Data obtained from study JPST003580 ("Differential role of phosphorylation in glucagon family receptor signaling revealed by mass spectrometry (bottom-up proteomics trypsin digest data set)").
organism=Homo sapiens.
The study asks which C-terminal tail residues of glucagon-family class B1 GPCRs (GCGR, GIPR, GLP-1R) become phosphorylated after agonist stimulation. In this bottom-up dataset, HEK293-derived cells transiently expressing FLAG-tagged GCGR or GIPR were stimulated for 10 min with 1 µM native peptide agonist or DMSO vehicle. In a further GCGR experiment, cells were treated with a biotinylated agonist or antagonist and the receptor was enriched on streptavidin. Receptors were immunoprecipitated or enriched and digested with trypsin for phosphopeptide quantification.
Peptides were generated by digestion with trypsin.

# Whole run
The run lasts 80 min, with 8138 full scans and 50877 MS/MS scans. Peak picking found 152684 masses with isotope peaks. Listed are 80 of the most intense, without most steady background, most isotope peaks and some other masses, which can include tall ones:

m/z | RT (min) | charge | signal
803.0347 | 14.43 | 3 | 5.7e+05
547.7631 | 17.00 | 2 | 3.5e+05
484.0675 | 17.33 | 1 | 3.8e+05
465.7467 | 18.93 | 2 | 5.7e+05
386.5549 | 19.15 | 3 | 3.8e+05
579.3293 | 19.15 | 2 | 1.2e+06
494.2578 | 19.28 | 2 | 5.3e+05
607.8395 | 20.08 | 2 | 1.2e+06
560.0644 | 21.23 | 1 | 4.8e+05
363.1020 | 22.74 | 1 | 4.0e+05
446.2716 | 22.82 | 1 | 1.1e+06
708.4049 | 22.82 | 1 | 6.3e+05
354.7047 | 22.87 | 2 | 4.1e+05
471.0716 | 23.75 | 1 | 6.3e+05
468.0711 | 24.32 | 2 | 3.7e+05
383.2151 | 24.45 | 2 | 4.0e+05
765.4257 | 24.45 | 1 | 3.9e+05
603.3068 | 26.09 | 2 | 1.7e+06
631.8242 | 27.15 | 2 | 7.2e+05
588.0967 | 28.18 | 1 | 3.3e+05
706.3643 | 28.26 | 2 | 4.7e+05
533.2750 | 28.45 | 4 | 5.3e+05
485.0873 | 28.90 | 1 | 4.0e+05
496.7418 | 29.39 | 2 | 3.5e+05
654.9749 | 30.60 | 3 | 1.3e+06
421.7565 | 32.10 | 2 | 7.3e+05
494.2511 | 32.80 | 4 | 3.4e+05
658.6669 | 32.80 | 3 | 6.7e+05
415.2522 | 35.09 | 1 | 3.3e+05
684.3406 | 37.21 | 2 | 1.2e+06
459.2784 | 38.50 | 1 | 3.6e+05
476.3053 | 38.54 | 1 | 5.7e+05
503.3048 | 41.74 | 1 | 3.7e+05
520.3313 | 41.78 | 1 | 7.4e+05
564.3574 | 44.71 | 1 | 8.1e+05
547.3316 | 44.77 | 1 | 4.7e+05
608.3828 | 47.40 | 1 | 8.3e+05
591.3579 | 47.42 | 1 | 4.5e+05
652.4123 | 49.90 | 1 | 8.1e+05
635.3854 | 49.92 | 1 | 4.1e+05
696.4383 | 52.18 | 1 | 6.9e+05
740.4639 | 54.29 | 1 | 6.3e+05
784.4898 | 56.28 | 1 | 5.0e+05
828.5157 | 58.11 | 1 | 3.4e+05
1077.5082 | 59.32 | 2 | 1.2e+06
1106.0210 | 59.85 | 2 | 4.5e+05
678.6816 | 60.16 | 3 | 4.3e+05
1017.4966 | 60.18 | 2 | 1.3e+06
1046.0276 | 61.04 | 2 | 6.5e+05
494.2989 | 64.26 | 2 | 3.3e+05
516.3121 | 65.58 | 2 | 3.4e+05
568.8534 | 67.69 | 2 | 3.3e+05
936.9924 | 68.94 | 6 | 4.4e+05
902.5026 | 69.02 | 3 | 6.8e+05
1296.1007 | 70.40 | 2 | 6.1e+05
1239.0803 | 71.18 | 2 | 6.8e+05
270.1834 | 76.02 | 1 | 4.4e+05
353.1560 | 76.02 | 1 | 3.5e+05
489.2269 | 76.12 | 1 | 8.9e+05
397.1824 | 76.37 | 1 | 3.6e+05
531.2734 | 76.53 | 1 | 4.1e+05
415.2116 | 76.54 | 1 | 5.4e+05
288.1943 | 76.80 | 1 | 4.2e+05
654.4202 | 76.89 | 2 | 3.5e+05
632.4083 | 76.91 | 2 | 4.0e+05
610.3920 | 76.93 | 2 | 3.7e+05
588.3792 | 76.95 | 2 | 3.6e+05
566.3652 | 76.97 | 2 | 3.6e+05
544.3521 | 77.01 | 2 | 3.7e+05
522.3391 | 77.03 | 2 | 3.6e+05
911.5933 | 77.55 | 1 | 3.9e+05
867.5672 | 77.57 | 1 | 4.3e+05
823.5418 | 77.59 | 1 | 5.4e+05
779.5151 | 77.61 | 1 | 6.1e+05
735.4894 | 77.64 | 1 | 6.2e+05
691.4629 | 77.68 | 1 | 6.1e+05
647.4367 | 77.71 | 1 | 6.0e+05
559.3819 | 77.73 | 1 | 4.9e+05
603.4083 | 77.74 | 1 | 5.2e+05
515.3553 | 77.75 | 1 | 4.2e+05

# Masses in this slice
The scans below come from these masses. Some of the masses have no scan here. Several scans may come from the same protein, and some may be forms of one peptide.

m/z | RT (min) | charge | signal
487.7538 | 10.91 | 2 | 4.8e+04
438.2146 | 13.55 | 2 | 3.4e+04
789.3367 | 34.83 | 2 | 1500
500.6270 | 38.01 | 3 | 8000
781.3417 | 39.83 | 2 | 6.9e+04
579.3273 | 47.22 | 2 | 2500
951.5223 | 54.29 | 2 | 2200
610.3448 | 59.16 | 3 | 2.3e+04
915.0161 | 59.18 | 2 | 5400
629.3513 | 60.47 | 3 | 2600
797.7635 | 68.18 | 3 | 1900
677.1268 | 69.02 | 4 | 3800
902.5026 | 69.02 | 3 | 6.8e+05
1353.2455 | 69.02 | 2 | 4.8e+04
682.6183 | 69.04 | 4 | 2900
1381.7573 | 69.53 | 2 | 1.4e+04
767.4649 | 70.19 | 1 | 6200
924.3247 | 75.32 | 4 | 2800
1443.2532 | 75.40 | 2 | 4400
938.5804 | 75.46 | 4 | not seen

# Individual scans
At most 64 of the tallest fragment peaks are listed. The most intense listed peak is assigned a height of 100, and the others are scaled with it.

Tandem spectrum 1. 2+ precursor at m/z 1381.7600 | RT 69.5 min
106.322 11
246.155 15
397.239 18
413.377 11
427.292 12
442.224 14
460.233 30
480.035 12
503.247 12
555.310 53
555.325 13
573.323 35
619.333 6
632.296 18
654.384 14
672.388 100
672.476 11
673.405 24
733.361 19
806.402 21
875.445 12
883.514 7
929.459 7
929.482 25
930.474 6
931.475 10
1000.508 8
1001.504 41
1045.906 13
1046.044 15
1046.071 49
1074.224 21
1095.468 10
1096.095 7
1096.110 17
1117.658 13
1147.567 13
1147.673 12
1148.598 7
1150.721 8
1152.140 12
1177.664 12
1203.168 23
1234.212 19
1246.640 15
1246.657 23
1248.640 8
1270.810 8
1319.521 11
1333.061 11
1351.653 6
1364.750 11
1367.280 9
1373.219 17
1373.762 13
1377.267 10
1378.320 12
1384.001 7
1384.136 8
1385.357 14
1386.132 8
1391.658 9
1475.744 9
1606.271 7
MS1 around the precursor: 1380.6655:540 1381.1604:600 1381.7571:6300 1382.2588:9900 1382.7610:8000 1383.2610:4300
Peak labels:
ion	m/z
b6	672.388
b5-18	555.310
y19^2	1046.071
b5	573.323
b4	460.233
y14^2	806.402
y5	632.296
precursor-17^2	1373.219
y2	246.155
y11	1246.640
b4-18	442.224
b6-18	654.384
y10	1147.567
int. LTLV	427.292
y16-18^2	875.445
y4	503.247
y21^2	1152.140
y9	1000.508
y8	929.459
Peptide matches:
1. [+57.0215]-STLTLVPLLGVHEVVFAPVTEEQAR [tentative]

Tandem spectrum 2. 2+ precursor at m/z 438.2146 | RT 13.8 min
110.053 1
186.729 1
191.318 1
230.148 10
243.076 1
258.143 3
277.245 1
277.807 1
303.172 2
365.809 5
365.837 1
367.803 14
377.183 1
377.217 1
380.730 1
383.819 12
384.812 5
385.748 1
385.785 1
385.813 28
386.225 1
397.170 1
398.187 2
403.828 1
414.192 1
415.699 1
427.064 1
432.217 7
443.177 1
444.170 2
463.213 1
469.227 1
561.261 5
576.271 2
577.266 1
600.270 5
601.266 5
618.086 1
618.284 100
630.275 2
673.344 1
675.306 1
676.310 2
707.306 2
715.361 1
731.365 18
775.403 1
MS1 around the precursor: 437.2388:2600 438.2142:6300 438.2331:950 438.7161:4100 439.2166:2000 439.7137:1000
Peak labels: no assignments
Peptide matches: no reliable match

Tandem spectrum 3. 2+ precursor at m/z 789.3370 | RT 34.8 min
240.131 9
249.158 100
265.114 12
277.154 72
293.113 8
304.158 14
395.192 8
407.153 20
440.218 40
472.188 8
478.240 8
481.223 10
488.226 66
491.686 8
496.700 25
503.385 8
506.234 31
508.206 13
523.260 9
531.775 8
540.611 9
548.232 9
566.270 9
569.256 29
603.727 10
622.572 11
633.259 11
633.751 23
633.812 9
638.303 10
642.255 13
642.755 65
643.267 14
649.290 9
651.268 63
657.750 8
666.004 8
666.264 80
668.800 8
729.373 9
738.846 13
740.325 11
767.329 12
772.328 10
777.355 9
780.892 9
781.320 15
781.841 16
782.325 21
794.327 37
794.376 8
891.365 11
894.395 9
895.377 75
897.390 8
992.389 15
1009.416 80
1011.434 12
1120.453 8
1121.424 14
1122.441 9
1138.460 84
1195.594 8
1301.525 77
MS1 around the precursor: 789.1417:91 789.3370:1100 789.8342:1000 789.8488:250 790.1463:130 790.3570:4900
Peak labels:
ion	m/z
a2	249.158
y8	1138.460
y7	1009.416
y4	666.264
y9	1301.525
y6	895.377
b2	277.154
y3-18	488.226
y9-17^2	642.755
y9^2	651.268
b3	440.218
y5	794.327
y3	506.234
b4	569.256
y7-17^2	496.700
int. YEN	407.153
y7-17	992.389
y2	304.158
y8-17	1121.424
y9-18^2	642.255
int. YENT	508.206
b6-17	767.329
b7-18	894.395
y8-18	1120.453
int. YE	293.113
Peptide matches:
1. YLYENTQC[+57.0215]W[+15.9949]ER [good]

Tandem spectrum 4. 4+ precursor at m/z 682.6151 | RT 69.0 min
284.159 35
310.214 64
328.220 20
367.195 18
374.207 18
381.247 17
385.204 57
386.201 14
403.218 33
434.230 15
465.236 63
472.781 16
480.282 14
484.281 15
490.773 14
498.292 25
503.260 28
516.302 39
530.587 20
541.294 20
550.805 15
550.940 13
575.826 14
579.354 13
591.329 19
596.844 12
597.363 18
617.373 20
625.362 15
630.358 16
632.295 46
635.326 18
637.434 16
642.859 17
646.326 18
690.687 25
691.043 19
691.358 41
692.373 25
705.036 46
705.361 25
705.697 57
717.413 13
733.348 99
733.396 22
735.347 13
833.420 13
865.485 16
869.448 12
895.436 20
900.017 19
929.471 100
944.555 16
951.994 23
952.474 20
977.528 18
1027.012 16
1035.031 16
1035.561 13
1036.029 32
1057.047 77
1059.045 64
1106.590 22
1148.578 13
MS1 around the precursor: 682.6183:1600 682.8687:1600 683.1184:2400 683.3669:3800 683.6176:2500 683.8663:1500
Peak labels:
ion	m/z
y8	929.471
y6	733.348
y19^2	1057.047
int. LVP	310.214
y8^2	465.236
b4-18	385.204
y5	632.295
y19^3	705.036
b5	516.302
b3-18	284.159
b4	403.218
y4	503.260
b5-18	498.292
y17^2	951.994
y20^2	1106.590
int. LTL	328.220
y16^2	895.436
int. PLLGVH	617.373
b17^2	900.017
b6-18	597.363
y3	374.207
int. PLLG	381.247
Peptide matches:
1. STLTLVPLLGVHEVVFAPVTEEQAR and a sodium ion in place of a proton (+21.982 Da), position not fixed by the fragments [tentative]

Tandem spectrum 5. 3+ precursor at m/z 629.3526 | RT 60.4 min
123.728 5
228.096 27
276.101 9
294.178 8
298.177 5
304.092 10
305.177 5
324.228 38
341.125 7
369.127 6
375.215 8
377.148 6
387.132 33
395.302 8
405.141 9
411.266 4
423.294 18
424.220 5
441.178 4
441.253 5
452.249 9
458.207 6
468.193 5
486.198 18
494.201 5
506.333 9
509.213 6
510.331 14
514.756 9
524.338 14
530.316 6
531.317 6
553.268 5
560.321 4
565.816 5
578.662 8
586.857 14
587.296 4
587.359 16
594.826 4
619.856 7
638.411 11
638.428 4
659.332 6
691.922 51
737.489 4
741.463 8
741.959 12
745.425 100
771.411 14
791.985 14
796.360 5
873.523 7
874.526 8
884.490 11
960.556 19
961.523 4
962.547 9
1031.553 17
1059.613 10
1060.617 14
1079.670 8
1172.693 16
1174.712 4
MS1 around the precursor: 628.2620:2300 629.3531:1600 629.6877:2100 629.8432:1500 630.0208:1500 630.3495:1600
Peak labels:
ion	m/z
y7	745.425
y13^2	691.922
int. PIL	324.228
b3-18	387.132
y9	960.556
b4-18	486.198
int. VPIL	423.294
y11^2 isotope	587.359
y11	1172.693
int. PILVS	510.331
y11^2	586.857
y15^2	791.985
y14^2 isotope	741.959
y10	1059.613
b2	304.092
a2	276.101
y4	452.249
b3	405.141
y14^2	741.463
b11^2	619.856
y8	873.523
y10^2	530.316
a3	377.148
y3	305.177
int. PPVF	441.253
int. TVP	298.177
int. PILVSK	638.428
Peptide matches:
1. [+57.0215]-DMTVPILVSKPPVFTGK [tentative]
2. DM[+57.0215]TVPILVSKPPVFTGK [speculative]
3. D[+57.0215]MTVPILVSKPPVFTGK [speculative]

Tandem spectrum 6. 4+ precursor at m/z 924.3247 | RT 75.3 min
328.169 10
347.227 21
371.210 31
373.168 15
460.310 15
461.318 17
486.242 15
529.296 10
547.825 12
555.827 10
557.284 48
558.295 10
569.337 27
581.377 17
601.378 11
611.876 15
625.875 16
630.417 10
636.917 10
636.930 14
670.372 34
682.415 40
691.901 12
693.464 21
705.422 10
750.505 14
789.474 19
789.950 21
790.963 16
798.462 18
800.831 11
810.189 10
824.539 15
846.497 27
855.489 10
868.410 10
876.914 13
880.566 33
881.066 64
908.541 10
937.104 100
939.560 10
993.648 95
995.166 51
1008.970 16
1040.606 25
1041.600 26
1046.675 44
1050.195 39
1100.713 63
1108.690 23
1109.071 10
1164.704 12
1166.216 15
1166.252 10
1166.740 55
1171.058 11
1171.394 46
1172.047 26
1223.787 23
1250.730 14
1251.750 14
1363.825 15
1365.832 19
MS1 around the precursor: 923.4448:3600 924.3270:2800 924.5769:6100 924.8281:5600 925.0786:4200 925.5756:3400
Peak labels:
ion	m/z
y16^2	937.104
y17^2	993.648
y15^2 isotope	881.066
y19^2	1100.713
b4	557.284
y27^3	1046.675
b11^2	682.415
y18^2	1050.195
b5	670.372
y15^2	880.566
b3	371.210
b9^2	569.337
b14-17^2	846.497
b8	1040.606
y28^3	1108.690
y3	347.227
b13-17^2	789.950
y12^2	693.464
b13^2	798.462
y26^3	1008.970
b10^2	625.875
y20^2	1166.216
b11	1363.825
int. WW	373.168
y4	460.310
b10	1250.730
y11^2	636.930
b7	939.560
y6	630.417
a4	529.296
Peptide matches:
1. AIWWIIRTPILMTILINFLIFIRILGILLSK [firm]

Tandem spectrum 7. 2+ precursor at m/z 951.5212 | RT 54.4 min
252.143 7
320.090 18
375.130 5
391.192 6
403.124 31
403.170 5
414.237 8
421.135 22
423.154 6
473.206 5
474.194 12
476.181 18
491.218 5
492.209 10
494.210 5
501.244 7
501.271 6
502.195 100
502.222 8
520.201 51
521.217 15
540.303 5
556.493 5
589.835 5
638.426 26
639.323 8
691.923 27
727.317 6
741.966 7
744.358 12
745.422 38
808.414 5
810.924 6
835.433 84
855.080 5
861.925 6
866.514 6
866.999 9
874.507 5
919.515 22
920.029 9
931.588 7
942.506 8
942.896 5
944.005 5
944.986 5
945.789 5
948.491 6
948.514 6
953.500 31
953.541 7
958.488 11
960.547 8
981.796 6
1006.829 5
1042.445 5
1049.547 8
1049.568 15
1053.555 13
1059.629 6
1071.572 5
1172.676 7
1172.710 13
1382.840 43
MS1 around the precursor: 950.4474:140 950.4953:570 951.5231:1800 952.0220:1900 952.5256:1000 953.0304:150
Peak labels:
ion	m/z
b4-18	502.195
b4	520.201
y13	1382.840
y7	745.422
b3-18	403.124
y13^2	691.923
int. PILVSK	638.426
b3	421.135
b2	320.090
y11	1172.710
a4	492.209
b8	942.506
y9	960.547
y10	1059.629
Peptide matches:
1. [+57.0215]-DM[+15.9949]TVPILVSKPPVFTGK [speculative]

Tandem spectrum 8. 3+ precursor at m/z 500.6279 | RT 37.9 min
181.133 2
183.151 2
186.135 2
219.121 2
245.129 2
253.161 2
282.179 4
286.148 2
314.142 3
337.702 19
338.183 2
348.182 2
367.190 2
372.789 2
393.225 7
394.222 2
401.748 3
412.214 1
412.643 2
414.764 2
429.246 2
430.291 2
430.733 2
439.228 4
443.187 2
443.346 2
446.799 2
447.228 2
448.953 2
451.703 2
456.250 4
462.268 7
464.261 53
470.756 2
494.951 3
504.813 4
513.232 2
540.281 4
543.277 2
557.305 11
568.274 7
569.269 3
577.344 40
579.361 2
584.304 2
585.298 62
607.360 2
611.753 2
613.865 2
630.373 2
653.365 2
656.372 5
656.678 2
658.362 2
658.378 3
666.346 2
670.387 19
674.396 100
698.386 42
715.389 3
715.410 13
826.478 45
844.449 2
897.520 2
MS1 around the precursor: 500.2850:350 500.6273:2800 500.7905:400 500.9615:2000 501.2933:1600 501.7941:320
Peak labels:
ion	m/z
y6	674.396
b4	585.298
y4	464.261
b6	826.478
b5	698.386
y5	577.344
a5	670.387
y6^2	337.702
a4	557.305
b7^2	462.268
b4-17	568.274
y3	393.225
y11-18^2	656.372
int. PIA	282.179
b3-17	439.228
b3	456.250
y7^2	401.748
precursor-17^3	494.951
int. PIAF	429.246
int. RE	286.148
y4-17	447.228
Peptide matches:
1. [+57.0215]-LREELKPIAFAR [fair]

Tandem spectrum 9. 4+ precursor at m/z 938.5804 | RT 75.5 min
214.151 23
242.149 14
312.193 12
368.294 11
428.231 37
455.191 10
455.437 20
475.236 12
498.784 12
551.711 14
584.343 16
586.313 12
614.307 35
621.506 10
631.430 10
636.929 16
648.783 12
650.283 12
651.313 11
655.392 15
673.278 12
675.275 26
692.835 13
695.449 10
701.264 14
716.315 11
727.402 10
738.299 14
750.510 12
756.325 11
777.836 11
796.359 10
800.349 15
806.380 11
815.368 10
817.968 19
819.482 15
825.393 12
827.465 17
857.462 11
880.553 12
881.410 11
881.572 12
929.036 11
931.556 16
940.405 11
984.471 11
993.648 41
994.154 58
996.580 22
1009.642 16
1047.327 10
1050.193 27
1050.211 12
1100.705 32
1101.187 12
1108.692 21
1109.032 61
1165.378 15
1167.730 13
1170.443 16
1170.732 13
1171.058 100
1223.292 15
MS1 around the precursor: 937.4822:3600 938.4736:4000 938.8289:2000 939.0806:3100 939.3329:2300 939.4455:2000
Peak labels:
ion	m/z
y28^3 isotope	1109.032
y17^2 isotope	994.154
y17^2	993.648
b3	428.231
b4	614.307
y19^2	1100.705
y18^2	1050.193
a2	214.151
b7	996.580
y28^3	1108.692
b13-18^2	817.968
y11^2	636.929
b15-17^2	931.556
b2	242.149
y29^3	1170.732
a4	586.313
int. TPI	312.193
b7^2	498.784
y15^2	880.553
y20^3	777.836
b5	727.402
Peptide matches:
1. [+57.0215]-AIWWIIRTPILMTILINFLIFIRILGILLSK [tentative]

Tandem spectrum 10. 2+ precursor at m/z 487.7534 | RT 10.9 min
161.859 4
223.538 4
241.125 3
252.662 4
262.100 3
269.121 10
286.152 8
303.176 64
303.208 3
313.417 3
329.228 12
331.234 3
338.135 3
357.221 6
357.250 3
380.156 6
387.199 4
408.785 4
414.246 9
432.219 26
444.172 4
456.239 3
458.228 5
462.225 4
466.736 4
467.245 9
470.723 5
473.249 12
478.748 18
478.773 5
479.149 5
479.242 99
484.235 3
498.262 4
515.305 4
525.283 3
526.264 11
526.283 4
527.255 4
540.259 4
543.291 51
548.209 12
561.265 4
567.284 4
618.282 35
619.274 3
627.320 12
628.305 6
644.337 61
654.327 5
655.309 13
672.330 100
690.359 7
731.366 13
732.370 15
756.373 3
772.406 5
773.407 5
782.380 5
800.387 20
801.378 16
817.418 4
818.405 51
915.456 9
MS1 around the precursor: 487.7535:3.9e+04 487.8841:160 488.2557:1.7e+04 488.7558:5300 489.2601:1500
Peak labels:
ion	m/z
b6	672.330
precursor-17^2	479.242
y2	303.176
a6	644.337
b5	543.291
y7	818.405
y5	618.282
y3	432.219
b7	800.387
precursor-18^2	478.748
y7-17	801.378
b6-17	655.309
y6	731.366
a3	329.228
b5-17	526.264
b4	414.246
y2-17	286.152
b3	357.221
b7-18	782.380
int. GEEQ	444.172
y4	561.265
Peptide matches:
1. RSLGEEQR [firm]

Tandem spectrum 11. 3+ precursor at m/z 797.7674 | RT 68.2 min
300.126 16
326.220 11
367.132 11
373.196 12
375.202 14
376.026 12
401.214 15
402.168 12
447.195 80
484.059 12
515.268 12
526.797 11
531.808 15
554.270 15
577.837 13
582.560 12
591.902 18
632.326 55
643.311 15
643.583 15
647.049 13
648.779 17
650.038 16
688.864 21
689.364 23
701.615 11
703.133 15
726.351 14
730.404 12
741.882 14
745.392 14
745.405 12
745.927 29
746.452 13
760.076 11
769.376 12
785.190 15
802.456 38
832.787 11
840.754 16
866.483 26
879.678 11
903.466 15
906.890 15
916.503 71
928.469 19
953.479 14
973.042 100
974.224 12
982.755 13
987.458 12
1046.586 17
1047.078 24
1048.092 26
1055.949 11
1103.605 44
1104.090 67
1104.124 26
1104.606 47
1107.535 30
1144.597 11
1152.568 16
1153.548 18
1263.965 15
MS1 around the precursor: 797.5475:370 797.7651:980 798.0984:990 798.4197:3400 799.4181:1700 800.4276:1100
Peak labels:
ion	m/z
y18^2	973.042
b4	447.195
y17^2	916.503
y12^2	632.326
y20^2	1103.605
y11	1107.535
y13^2 isotope	689.364
y13^2	688.864
y19^2	1046.586
b3	300.126
b6-18	643.311
y11^2	554.270
int. NFL	375.202
y9	953.479
y14^2	745.405
Peptide matches:
1. [+57.0215]-GANFLTQILLRPGASDLTGSFR [speculative]

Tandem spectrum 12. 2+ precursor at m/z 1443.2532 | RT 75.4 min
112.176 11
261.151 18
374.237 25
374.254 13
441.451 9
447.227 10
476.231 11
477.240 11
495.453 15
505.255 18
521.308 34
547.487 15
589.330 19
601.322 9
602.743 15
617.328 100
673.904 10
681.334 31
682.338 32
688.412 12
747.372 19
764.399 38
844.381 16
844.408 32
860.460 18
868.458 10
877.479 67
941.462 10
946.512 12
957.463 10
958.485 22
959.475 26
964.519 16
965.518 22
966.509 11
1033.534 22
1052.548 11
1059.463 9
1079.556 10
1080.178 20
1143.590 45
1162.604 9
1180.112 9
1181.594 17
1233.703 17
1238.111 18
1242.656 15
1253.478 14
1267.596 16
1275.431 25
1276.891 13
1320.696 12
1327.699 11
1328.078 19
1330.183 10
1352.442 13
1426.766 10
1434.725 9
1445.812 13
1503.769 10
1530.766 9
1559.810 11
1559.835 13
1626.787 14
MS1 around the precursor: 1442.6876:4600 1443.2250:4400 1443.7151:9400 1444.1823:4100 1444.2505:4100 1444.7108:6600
Peak labels:
ion	m/z
b5	617.328
b7	877.479
y9	1143.590
b6	764.399
y4	521.308
y6	844.408
y5	681.334
y3	374.237
b9-18	1033.534
y2	261.151
b8	964.519
y10	1242.656
y13	1559.835
y22-18^2	1320.696
b8-18	946.512
y18-18^2	1052.548
int. GFEI	447.227
b13	1530.766
precursor-17^2	1434.725
Peptide matches:
1. [+57.0215]-LGFEIFLSSFQGFLVSVLYC[+57.0215]FINK [fair]

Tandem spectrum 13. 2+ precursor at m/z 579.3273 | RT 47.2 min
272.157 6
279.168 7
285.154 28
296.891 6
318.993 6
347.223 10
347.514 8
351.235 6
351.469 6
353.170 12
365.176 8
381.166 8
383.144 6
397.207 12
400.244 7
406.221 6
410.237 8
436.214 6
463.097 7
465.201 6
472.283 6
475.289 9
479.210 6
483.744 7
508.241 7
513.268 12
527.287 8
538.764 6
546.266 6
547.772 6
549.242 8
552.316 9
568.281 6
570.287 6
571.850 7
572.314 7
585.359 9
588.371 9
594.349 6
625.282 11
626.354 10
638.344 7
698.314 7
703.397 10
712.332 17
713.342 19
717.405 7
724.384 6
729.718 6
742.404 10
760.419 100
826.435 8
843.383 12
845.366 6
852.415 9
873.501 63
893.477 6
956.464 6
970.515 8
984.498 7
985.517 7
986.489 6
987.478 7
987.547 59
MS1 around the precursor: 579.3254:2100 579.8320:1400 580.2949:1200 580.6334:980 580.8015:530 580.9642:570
Peak labels:
ion	m/z
y7	760.419
y8	873.501
y9	987.547
b2	285.154
y7-18	742.404
y6	703.397
y5	588.371
y4	475.289
y9-17	970.515
b5	570.287
b8-17	893.477
Peptide matches:
1. [+57.0215]-LNIGDLQVTK [good]

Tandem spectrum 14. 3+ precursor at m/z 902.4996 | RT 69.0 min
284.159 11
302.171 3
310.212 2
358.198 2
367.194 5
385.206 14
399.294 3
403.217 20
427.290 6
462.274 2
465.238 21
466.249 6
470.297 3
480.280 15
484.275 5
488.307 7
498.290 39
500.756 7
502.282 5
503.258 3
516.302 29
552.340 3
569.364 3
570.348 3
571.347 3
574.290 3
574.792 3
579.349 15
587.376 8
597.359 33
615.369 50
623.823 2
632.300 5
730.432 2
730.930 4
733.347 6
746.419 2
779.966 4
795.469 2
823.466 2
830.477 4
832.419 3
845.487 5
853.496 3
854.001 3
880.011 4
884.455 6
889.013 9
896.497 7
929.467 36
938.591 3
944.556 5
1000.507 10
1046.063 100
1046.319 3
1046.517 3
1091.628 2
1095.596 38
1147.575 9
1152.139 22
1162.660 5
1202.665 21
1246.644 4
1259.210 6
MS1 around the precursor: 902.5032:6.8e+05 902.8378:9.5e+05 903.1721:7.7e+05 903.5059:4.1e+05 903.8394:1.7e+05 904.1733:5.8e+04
Peak labels:
ion	m/z
y19^2	1046.063
b6	615.369
b5-18	498.290
y20^2	1095.596
y8	929.467
b6-18	597.359
b5	516.302
y21^2	1152.139
y22^2	1202.665
y8^2	465.238
b4	403.217
b4-18	385.206
b3-18	284.159
y9	1000.507
y10	1147.575
b17^2	889.013
a6	587.376
precursor-18^3	896.497
a5	488.307
y9^2	500.756
y16^2	884.455
y6	733.347
y23^2	1259.210
int. LTLV	427.290
y5	632.300
y11	1246.644
b15^2	779.966
b14^2 isotope	730.930
b17-18^2	880.011
y4	503.258
y10^2 isotope	574.792
b16^2 isotope	854.001
b9	938.591
b3	302.171
y7	832.419
b16^2	853.496
y10^2	574.290
int. LVP	310.212
b14^2	730.432
y11^2	623.823
Peptide matches:
1. STLTLVPLLGVHEVVFAPVTEEQAR [firm]

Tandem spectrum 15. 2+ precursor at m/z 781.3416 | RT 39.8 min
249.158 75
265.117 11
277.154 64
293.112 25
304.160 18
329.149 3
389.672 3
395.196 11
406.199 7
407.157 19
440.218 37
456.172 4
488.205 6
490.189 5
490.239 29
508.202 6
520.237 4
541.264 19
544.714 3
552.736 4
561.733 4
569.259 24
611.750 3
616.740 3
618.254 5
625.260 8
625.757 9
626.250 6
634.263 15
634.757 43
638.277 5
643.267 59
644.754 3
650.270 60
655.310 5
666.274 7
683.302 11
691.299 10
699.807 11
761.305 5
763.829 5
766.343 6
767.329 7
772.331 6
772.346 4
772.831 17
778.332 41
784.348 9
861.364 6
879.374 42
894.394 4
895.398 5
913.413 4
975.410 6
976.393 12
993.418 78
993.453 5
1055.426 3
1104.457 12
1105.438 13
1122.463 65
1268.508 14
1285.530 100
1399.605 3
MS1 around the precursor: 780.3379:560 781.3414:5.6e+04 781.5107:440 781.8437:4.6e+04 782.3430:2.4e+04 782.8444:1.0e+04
Against scan 3, the neutral mass is about 15.99 Da lighter. The peaks in common include that scan's b2, b3, b4 and y2. Moved by the same mass: that scan's y3 to 490.239, y4 to 650.270, y5 to 778.332, y6 to 879.374, y7 to 993.418.
Peak labels:
ion	m/z
y9	1285.530
y7	993.418
a2	249.158
y8	1122.463
b2	277.154
y4	650.270
y9^2	643.267
y9-17^2	634.757
y6	879.374
y5	778.332
b3	440.218
y3	490.239
int. YE	293.112
b4	569.259
int. YEN	407.157
a4	541.264
y2	304.160
precursor-17^2	772.831
y9-18^2	634.263
y9-17	1268.508
y8-17	1105.438
y7-17	976.393
y8-18	1104.457
y10^2	699.807
int. YE-28	265.117
b5	683.302
y10-17^2	691.299
b6	784.348
int. LYE	406.199
b6-17	767.329
b5-17	666.274
int. YENT	508.202
b6-18	766.343
y7-18^2	488.205
y7-18	975.410
precursor-18^2	772.331
y6-18	861.364
a5	655.310
y5-17	761.305
int. LYEN	520.237
y8^2	561.733
b7-18	894.394
y5^2	389.672
Peptide matches:
1. YLYENTQC[+57.0215]WER [firm]

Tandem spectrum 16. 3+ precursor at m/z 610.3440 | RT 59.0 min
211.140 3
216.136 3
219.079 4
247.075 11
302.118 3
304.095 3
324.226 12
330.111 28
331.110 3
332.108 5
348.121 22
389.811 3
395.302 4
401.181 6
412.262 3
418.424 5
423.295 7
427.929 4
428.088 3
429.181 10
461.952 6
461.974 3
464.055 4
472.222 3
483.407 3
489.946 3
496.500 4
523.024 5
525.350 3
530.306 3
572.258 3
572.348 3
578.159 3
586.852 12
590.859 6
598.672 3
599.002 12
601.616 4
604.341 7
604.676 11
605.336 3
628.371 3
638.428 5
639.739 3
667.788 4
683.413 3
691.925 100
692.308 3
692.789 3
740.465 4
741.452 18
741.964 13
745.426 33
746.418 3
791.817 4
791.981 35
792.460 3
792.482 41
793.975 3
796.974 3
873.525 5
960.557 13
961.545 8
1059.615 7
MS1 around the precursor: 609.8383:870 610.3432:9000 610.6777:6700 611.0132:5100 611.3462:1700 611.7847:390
Peak labels:
ion	m/z
y13^2	691.925
y15^2 isotope	792.482
y15^2	791.981
y7	745.426
b3-18	330.111
b3	348.121
y14^2	741.452
y9	960.557
int. PIL	324.226
y11^2	586.852
b2	247.075
precursor-17^3	604.676
b4-18	429.181
precursor-18^3	604.341
y10	1059.615
int. VPIL	423.295
int. PILVSK	638.428
y8	873.525
a2	219.079
y10^2	530.306
int. SK	216.136
y13-17^2	683.413
Peptide matches:
1. DMTVPILVSKPPVFTGK [firm]

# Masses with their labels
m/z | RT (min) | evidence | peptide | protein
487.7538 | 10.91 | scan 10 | RSLGEEQR | GIPR
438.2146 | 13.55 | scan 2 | unknown | -
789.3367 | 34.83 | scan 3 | YLYENTQC[+57.0215]W[+15.9949]ER | GIPR
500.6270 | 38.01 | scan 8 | [+57.0215]-LREELKPIAFAR (uncertain) | DBT, if the peptide is right
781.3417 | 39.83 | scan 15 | YLYENTQC[+57.0215]WER | GIPR
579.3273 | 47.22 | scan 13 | [+57.0215]-LNIGDLQVTK | PSMD13
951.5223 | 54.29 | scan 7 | [+57.0215]-DM[+15.9949]TVPILVSKPPVFTGK (only a guess) | DBT, if the peptide is right
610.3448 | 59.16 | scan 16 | DMTVPILVSKPPVFTGK | DBT
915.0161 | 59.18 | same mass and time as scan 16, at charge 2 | DMTVPILVSKPPVFTGK | DBT
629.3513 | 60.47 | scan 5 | [+57.0215]-DMTVPILVSKPPVFTGK (uncertain) | DBT, if the peptide is right
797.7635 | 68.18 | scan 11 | [+57.0215]-GANFLTQILLRPGASDLTGSFR (only a guess) | DPM1, if the peptide is right
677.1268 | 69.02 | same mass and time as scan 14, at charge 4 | STLTLVPLLGVHEVVFAPVTEEQAR | GIPR
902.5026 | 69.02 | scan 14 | STLTLVPLLGVHEVVFAPVTEEQAR | GIPR
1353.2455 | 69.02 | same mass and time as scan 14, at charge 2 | STLTLVPLLGVHEVVFAPVTEEQAR | GIPR
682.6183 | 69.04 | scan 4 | STLTLVPLLGVHEVVFAPVTEEQAR plus a sodium ion in place of a proton (+21.982 Da), site not determined (only a guess) | GIPR, if the peptide is right
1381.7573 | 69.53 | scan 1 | [+57.0215]-STLTLVPLLGVHEVVFAPVTEEQAR (only a guess) | GIPR, if the peptide is right
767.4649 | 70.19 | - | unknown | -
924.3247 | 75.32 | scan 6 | AIWWIIRTPILMTILINFLIFIRILGILLSK | GIPR
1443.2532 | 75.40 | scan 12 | [+57.0215]-LGFEIFLSSFQGFLVSVLYC[+57.0215]FINK (uncertain) | GIPR, if the peptide is right
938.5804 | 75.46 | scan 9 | [+57.0215]-AIWWIIRTPILMTILINFLIFIRILGILLSK (only a guess) | GIPR, if the peptide is right

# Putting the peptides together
- Scans 3, 6, 10, 14 and 15: 4 peptides of Gastric inhibitory polypeptide receptor (GIPR, P48546). These scans cover residues 279-289, 294-324, 342-366 and 414-421 of its 466 residues. Scans 1, 4, 9 and 12 may belong here too.